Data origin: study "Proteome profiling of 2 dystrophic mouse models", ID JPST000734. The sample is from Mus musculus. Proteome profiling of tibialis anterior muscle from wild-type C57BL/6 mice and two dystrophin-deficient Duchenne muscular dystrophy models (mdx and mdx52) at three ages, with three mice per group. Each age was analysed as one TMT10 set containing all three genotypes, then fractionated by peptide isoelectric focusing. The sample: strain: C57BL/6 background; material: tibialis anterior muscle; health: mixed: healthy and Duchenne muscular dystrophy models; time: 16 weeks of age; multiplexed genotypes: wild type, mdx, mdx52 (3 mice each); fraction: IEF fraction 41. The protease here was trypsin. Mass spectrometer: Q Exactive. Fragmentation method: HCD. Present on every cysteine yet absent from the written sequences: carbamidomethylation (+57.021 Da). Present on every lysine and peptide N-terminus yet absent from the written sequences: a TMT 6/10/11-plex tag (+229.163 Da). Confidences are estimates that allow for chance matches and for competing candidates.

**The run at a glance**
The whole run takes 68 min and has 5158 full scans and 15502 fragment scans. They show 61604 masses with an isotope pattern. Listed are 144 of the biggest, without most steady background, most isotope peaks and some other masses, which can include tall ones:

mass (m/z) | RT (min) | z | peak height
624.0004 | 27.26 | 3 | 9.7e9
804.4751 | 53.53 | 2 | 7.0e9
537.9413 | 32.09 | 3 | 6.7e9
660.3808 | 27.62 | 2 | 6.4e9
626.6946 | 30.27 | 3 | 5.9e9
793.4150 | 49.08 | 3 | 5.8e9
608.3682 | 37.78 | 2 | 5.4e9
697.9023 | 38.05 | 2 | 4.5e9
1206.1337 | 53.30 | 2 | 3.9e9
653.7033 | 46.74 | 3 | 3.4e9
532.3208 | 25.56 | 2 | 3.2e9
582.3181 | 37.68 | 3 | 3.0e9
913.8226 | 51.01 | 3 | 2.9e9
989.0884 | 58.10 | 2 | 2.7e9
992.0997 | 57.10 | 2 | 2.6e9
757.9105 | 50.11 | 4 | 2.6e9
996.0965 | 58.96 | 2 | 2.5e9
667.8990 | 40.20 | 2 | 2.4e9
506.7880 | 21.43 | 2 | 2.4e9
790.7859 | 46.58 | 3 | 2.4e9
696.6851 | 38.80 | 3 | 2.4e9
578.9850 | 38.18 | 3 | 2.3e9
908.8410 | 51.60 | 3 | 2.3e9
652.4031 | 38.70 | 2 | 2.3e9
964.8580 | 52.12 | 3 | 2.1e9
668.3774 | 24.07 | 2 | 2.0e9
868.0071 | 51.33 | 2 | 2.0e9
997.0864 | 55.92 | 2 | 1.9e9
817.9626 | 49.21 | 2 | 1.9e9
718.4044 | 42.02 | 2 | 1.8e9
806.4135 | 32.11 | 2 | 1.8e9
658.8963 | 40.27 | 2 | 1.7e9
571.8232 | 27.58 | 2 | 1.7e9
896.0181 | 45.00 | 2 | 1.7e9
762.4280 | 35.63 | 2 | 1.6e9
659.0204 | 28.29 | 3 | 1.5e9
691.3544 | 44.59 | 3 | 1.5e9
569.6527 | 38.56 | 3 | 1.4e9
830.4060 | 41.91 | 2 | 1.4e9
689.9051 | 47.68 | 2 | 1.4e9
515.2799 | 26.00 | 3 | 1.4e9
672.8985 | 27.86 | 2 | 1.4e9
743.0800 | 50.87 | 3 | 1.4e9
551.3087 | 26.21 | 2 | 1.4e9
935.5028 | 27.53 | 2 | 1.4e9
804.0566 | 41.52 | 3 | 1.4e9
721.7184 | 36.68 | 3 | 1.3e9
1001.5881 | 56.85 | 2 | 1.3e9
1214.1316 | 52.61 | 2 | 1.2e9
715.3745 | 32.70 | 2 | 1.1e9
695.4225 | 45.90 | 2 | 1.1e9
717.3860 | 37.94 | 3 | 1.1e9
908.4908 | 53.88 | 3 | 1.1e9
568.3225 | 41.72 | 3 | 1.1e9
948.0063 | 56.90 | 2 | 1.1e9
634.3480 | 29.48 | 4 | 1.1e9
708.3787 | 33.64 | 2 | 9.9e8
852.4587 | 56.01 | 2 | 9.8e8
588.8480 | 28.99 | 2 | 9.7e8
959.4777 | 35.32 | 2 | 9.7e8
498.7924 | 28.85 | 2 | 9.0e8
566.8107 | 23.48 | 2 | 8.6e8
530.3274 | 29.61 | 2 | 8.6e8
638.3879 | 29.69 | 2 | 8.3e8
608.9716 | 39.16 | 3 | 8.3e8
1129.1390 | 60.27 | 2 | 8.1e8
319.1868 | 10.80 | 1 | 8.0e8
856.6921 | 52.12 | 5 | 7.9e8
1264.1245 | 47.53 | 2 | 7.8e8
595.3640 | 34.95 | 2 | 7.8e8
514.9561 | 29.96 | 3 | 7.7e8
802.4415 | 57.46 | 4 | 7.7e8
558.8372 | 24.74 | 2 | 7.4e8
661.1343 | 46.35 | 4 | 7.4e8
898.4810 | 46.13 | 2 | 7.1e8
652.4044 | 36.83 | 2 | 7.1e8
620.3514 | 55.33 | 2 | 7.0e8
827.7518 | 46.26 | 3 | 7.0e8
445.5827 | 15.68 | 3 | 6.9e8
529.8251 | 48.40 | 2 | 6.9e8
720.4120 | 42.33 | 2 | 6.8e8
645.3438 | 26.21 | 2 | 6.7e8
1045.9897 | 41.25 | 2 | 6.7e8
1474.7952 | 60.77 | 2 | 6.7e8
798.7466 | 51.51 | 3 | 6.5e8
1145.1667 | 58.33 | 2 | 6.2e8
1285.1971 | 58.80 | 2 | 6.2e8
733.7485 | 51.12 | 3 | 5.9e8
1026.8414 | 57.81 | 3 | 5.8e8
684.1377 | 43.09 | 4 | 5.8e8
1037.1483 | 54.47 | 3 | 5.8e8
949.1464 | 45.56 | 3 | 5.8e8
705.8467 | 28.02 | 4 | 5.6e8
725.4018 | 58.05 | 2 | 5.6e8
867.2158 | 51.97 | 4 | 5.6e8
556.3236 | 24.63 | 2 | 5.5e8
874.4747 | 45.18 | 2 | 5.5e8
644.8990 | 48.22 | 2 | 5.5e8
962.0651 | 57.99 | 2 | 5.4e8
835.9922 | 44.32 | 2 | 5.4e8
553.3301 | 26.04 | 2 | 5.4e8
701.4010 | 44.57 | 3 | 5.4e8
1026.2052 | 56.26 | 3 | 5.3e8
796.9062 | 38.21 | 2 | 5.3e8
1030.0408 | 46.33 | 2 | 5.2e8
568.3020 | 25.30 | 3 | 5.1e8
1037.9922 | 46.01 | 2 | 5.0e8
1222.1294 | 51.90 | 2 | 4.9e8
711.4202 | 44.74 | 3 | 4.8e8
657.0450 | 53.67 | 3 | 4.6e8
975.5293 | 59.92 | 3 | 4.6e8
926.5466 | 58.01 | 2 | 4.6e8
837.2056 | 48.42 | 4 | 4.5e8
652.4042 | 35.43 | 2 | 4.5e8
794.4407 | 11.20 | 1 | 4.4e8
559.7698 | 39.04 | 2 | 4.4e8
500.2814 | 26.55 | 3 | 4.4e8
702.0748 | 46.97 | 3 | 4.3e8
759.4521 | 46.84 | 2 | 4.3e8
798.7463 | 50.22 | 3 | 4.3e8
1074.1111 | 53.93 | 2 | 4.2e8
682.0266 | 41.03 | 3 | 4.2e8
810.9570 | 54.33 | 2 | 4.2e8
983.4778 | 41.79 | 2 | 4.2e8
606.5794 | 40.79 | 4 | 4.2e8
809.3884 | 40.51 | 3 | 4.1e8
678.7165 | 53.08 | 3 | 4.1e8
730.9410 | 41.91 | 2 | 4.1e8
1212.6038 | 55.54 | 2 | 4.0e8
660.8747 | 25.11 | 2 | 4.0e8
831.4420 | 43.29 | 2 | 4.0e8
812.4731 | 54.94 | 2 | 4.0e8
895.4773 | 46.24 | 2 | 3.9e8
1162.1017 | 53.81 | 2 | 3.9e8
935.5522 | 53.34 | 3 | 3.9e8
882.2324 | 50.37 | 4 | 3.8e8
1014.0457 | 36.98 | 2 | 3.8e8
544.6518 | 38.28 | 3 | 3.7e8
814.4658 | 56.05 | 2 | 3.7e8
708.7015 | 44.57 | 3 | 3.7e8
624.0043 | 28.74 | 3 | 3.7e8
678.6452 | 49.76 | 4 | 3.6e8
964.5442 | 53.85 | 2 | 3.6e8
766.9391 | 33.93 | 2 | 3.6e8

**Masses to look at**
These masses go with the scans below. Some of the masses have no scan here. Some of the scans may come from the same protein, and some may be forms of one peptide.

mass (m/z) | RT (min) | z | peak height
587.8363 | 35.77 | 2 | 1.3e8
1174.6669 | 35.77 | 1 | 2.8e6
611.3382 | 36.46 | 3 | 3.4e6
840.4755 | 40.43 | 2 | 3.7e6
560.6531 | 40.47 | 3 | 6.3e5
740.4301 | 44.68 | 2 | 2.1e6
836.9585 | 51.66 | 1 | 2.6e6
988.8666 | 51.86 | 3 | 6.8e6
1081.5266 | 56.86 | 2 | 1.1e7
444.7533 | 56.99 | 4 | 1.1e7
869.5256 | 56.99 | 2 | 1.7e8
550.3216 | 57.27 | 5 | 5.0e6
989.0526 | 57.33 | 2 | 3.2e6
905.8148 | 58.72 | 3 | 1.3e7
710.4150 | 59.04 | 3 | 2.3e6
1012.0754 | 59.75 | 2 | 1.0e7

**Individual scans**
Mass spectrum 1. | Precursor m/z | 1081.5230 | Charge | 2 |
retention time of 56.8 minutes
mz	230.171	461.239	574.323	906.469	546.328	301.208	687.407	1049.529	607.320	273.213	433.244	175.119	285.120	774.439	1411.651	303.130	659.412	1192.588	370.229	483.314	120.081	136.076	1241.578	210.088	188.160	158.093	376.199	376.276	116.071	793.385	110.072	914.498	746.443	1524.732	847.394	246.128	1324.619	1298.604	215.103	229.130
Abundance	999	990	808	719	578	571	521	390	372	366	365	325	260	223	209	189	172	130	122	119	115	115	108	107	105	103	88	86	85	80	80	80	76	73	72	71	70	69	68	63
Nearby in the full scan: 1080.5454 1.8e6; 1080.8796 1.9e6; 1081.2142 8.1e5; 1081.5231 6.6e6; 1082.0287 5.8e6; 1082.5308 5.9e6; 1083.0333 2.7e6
Candidate sequences: {"ACLISM[Oxidation]GYDLGEAE[Methyl]FAR": "fairly high, 85%"}
Peak identities:
  120.081 imm F
  136.076 imm Y
  158.093 y1-NH3
  175.119 y1
  215.103 internal AE[Methyl]
  229.130 y2-NH3
  230.171 tag ion
  273.213 a1
  301.208 b1
  376.199 y3-NH3
  433.244 a2
  461.239 b2
  546.328 a3
  574.323 b3
  607.320 y5
  659.412 a4
  687.407 b4
  746.443 a5
  774.439 b5
  793.385 y7
  906.469 y8
  914.498 b7-CH4SO
  1049.529 p-CH4SO(2+)
  1192.588 b9-CH4SO
  1241.578 y11
  1324.619 y12-CH4SO
  1411.651 y13-CH4SO
  1524.732 y14-CH4SO

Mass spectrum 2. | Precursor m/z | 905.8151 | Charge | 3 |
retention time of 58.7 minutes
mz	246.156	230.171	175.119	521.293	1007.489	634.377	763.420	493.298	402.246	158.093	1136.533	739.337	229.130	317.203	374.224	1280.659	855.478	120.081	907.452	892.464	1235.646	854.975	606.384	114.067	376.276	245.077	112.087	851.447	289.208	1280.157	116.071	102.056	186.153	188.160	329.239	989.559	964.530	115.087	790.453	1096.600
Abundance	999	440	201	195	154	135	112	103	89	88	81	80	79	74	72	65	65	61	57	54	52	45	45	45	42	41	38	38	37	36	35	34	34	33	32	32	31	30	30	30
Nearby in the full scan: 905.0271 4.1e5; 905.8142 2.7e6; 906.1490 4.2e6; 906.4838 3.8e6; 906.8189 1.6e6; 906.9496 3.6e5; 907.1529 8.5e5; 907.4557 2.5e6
Candidate sequences: {"SGFIEEDELGSILKGFSSDAR": "high, 99%"}
Peak identities:
  102.056 imm E
  112.087 imm R-NH3
  120.081 imm F
  158.093 y1-NH3
  175.119 y1
  229.130 y2-NH3
  230.171 tag ion
  245.077 internal ED
  246.156 y2
  289.208 a1
  317.203 b1
  374.224 b2
  493.298 a3
  521.293 b3
  606.384 a4
  634.377 b4
  739.337 y7
  763.420 b5
  790.453 y13(2+)
  854.975 y14(2+)
  855.478 y14(2+) 13C
  892.464 b6
  1007.489 b7
  1096.600 y8
  1136.533 b8
  1235.646 b19(2+)

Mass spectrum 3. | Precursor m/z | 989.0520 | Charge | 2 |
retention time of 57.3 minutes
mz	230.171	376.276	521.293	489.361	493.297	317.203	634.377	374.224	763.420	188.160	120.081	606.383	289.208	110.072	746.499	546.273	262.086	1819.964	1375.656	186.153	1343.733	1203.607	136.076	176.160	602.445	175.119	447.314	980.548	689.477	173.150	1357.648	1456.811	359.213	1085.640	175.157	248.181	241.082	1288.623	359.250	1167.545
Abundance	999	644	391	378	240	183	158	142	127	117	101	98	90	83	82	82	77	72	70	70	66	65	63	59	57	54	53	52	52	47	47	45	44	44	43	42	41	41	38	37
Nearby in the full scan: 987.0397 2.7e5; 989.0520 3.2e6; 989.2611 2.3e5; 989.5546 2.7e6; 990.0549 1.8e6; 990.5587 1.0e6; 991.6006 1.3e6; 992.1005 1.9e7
Compared with scan 2, this peptide measures about 738.33 Da lighter. Recurring here: scan 2's b1, b2, b3, b4 and b5.
Candidate sequences: {"SGFIEED[Dehydrated]ELGSILK": "medium, 70%", "SGFIEEDE[Dehydrated]LGSILK": "very low, 15%"}
The doubt is over which residue is modified.
Peak identities (first sequence):
  120.081 imm F
  230.171 tag ion
  289.208 a1
  317.203 b1
  359.250 y1-NH3
  374.224 b2
  376.276 y1
  489.361 y2
  493.297 a3
  521.293 b3
  602.445 y3
  606.383 a4
  634.377 b4
  689.477 y4
  746.499 y5
  763.420 b5
  980.548 p-NH3(2+)
  1085.640 y8
  1288.623 b10
  1343.733 y10
  1357.648 b11-H2O
  1375.656 b11
  1456.811 y11

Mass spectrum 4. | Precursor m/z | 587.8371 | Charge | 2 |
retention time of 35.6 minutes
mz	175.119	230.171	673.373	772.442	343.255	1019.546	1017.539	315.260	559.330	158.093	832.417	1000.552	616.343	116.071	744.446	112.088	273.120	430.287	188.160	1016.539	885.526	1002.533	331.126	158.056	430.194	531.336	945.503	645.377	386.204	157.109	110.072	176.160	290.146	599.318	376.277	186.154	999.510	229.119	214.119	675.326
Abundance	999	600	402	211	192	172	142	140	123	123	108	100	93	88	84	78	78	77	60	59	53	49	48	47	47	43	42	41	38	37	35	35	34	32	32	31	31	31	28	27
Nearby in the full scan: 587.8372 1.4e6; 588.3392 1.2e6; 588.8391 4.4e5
Candidate sequences: {"LSENVIDR": "high, 99%"}
Peak identities:
  112.088 imm R-NH3
  157.109 y1-H2O
  158.093 y1-NH3
  175.119 y1
  214.119 internal NV
  229.119 internal ID
  230.171 tag ion
  273.120 y2-NH3
  290.146 y2
  315.260 a1
  331.126 internal SEN
  343.255 b1
  386.204 y3-NH3
  430.194 internal SENV
  430.287 b2
  531.336 a3
  559.330 b3
  599.318 y5-NH3
  616.343 y5
  645.377 a4
  673.373 b4
  744.446 a5
  772.442 b5
  832.417 y7
  885.526 b6
  1000.552 b7

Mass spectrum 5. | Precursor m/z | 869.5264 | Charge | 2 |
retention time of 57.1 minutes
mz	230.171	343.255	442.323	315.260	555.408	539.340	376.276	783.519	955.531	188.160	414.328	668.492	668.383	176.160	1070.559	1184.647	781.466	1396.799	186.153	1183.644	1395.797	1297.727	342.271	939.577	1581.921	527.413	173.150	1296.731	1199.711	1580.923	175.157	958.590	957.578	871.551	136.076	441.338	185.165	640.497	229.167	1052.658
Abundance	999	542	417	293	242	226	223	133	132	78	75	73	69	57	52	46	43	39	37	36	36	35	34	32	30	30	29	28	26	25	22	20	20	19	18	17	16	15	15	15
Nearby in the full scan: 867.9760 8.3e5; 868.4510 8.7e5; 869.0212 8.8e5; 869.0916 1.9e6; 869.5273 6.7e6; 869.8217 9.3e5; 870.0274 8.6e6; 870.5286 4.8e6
Candidate sequences: {"IVLLDSSLEYK": "high, 99%"}
Peak identities:
  136.076 imm Y
  230.171 tag ion
  315.260 a1
  343.255 b1
  376.276 y1
  414.328 a2
  442.323 b2
  527.413 a3
  539.340 y2
  555.408 b3
  640.497 a4
  668.383 y3
  668.492 b4
  781.466 y4
  783.519 b5
  939.577 b7-H2O
  955.531 y6
  957.578 b7
  958.590 b7 13C
  1052.658 b8-H2O
  1070.559 y7
  1183.644 y8
  1184.647 y8 13C
  1199.711 b9
  1296.731 y9
  1297.727 y9 13C
  1395.797 y10
  1396.799 y10 13C

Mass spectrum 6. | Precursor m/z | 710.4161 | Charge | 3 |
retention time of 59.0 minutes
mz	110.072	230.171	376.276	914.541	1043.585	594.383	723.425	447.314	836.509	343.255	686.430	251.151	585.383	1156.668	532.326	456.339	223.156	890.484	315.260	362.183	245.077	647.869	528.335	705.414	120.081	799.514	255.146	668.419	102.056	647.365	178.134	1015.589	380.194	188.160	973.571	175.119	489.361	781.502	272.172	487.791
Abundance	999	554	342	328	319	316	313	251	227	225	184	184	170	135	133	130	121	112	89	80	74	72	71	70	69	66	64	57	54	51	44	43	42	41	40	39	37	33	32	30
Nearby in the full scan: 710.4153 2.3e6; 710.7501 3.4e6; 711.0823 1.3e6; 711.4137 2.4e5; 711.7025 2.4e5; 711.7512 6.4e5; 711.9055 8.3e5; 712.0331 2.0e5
Candidate sequences: {"LLETIDQ[Deamidated]LHLEFAK": "high, 99%"}
Peak identities:
  102.056 imm E
  110.072 imm H
  120.081 imm F
  223.156 internal LH-CO
  230.171 tag ion
  245.077 internal DQ[Deamidated]
  251.151 internal LH
  315.260 a1
  343.255 b1
  376.276 y1
  380.194 internal Q[Deamidated]LH
  447.314 y2
  456.339 b2
  585.383 b3
  594.383 y3
  647.365 b9(2+)
  647.869 b9(2+) 13C
  668.419 b4-H2O
  686.430 b4
  705.414 y4-H2O
  723.425 y4
  781.502 b5-H2O
  799.514 b5
  836.509 y5
  914.541 b6
  973.571 y6
  1015.589 a7
  1043.585 b7
  1156.668 b8

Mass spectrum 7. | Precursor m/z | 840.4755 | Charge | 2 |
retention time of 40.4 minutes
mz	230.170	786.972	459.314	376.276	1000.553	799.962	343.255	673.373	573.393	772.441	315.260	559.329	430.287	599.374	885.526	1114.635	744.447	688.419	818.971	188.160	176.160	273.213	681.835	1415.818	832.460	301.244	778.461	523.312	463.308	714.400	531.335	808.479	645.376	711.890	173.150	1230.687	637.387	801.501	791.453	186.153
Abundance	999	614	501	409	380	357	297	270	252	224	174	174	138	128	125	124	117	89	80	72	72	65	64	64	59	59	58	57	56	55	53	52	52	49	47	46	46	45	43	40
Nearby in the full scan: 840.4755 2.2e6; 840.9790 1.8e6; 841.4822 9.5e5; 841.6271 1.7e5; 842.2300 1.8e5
Candidate sequences: {"LSENVIDRM[Oxidation]K via the M+1 peak": "fairly high, 90%"}
Peak identities:
  230.170 tag ion
  315.260 a1
  343.255 b1
  376.276 y1
  430.287 b2
  459.314 y2-CH4SO
  523.312 y2
  531.335 a3
  559.329 b3
  645.376 a4
  673.373 b4
  744.447 a5
  772.441 b5
  885.526 b6
  1000.553 b7

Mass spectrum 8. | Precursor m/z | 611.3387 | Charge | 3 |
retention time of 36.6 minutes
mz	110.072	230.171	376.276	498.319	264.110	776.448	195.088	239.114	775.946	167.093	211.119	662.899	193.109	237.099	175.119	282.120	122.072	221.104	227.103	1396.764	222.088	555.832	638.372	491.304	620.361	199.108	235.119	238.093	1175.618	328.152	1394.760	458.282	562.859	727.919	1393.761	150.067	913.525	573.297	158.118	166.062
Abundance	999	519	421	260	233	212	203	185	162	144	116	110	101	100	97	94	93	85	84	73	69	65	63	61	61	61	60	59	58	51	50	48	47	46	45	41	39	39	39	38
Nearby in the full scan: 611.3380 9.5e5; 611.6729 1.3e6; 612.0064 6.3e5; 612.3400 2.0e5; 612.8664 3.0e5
Candidate sequences: unidentified

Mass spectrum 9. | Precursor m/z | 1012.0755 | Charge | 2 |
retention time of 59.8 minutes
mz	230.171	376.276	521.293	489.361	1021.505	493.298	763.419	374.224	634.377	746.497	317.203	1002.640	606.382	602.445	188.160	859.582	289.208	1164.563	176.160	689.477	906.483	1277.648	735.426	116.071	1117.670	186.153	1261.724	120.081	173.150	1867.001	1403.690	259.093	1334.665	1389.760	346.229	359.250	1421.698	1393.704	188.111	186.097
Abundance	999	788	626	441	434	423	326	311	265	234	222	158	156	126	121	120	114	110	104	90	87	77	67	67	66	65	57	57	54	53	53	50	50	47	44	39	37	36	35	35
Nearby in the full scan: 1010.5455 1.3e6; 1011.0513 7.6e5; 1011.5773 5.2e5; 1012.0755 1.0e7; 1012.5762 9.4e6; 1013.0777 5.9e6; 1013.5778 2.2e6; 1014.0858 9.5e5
Against scan 2, this peptide measures about 692.29 Da lighter. The peaks in common include scan 2's b1, b2, b3, b4 and b5.
Candidate sequences: {"SGFIEE[Methyl]DE[Methyl]LGSILK": "fairly high, 90%"}
Peak identities:
  120.081 imm F
  230.171 tag ion
  259.093 internal E[Methyl]D
  289.208 a1
  317.203 b1
  346.229 a2
  359.250 y1-NH3
  374.224 b2
  376.276 y1
  489.361 y2
  493.298 a3
  521.293 b3
  602.445 y3
  606.382 a4
  634.377 b4
  689.477 y4
  735.426 a5
  746.497 y5
  763.419 b5
  859.582 y6
  906.483 b6
  1002.640 y7
  1021.505 b7
  1117.670 y8
  1164.563 b8
  1277.648 b9
  1334.665 b10
  1389.760 y10
  1393.704 a11
  1403.690 b11-H2O
  1421.698 b11

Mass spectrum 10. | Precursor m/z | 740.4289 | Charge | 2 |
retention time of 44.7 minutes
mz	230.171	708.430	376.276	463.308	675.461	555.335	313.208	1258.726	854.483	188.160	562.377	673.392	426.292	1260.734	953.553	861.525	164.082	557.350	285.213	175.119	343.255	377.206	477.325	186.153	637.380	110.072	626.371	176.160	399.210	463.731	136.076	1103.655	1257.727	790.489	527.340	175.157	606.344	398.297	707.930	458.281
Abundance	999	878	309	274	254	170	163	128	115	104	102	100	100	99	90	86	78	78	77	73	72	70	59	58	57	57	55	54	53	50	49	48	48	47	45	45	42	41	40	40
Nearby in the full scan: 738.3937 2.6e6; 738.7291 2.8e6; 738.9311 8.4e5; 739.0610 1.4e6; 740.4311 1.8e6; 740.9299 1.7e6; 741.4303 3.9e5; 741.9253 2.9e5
Candidate sequences: {"M[Oxidation]LEADLVSK": "high, 99%"}
Peak identities:
  230.171 tag ion
  376.276 y1
  377.206 b1
  426.292 b2-CH4SO
  463.308 y2
  555.335 b3-CH4SO
  562.377 y3
  626.371 b4-CH4SO
  675.461 y4
  708.430 p-CH4SO(2+)
  790.489 y5
  854.483 b6-CH4SO
  861.525 y6
  953.553 b7-CH4SO
  1103.655 y8

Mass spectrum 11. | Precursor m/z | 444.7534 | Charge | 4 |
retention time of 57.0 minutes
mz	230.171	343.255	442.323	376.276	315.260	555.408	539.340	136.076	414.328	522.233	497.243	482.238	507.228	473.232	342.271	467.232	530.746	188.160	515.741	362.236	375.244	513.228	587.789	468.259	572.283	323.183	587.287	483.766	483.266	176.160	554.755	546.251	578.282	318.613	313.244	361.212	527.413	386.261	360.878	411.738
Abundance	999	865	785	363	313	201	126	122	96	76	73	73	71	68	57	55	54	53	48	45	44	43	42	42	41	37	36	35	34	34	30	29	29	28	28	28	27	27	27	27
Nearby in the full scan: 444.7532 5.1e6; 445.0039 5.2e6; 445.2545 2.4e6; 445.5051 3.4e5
Relative to scan 5, the neutral mass is about 37.95 Da heavier. Recurring here: that scan's b1, b2, b3, y1 and y2.
Candidate sequences: {"IVLLDSSLEYK + a calcium ion in place of two protons (+37.947 Da) (site open)": "fairly high, 90%"}
Peak identities:
  136.076 imm Y
  230.171 tag ion
  315.260 a1
  343.255 b1
  376.276 y1
  414.328 a2
  442.323 b2
  497.243 y6(2+)
  527.413 a3
  539.340 y2
  554.755 y7(2+)
  555.408 b3

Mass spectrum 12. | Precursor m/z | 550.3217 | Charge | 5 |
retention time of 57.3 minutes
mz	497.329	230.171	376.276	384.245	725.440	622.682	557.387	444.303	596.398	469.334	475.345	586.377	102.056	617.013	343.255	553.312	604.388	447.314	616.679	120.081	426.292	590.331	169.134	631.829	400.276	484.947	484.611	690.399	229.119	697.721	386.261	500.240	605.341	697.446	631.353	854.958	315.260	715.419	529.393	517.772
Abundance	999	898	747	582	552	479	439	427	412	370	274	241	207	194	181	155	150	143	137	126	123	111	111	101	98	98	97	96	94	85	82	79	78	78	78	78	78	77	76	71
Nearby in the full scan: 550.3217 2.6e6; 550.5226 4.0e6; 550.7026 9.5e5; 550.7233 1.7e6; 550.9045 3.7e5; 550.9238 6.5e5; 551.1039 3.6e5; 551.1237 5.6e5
Candidate sequences: {"PGIVELPTLEELKVEEVK with a calcium ion in place of two protons (+37.947 Da); the site is not settled": "low, 40%"}
Peak identities:
  102.056 imm E
  229.119 internal VE
  230.171 tag ion
  376.276 y1
  384.245 b2
  469.334 a3
  475.345 y2
  497.329 b3
  586.377 y3-H2O
  596.398 b4
  604.388 y3
  697.446 a5
  715.419 y4-H2O
  725.440 b5

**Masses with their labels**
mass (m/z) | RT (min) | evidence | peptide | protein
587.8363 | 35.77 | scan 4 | LSENVIDR | Chchd3
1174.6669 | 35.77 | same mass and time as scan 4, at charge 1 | LSENVIDR | Chchd3
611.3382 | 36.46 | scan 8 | not assigned | -
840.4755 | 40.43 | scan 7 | LSENVIDRM[Oxidation]K via the M+1 peak | Chchd3
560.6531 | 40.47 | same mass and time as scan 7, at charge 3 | LSENVIDRM[Oxidation]K via the M+1 peak | Chchd3
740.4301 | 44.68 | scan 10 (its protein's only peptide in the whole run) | M[Oxidation]LEADLVSK | Tdrd7 (rests on one peptide)
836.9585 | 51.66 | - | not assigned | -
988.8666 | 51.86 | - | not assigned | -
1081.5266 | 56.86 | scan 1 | ACLISM[Oxidation]GYDLGEAE[Methyl]FAR | Actn2
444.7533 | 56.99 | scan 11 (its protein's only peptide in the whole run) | IVLLDSSLEYK, carrying a calcium ion in place of two protons (+37.947 Da) at an undetermined site | Cct3 (rests on one peptide)
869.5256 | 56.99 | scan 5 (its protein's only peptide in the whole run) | IVLLDSSLEYK | Cct3 (rests on one peptide)
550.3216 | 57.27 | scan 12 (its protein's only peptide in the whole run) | PGIVELPTLEELKVEEVK plus a calcium ion in place of two protons (+37.947 Da), site not determined (only a guess) | Ndufa8, if the peptide is right (rests on one peptide)
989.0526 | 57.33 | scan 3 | SGFIEED[Dehydrated]ELGSILK (site uncertain) | Pvalb
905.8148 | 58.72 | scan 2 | SGFIEEDELGSILKGFSSDAR | Pvalb
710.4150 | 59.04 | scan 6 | LLETIDQ[Deamidated]LHLEFAK | Actn2
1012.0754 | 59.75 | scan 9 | SGFIEE[Methyl]DE[Methyl]LGSILK | Pvalb

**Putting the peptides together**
- Scans 1 and 6: 2 peptides of Alpha-actinin-2 (Actn2, Q9JI91). These scans cover residues 510-523 and 780-796 of its 894 residues.
- Scans 2, 3 and 9: 2 peptides of Parvalbumin alpha (Pvalb, P32848). These scans cover residues 56-76 of its 110 residues.
- Scans 4 and 7: 2 peptides of MICOS complex subunit Mic19 (Chchd3, Q9CRB9). These scans cover residues 28-37 of its 227 residues.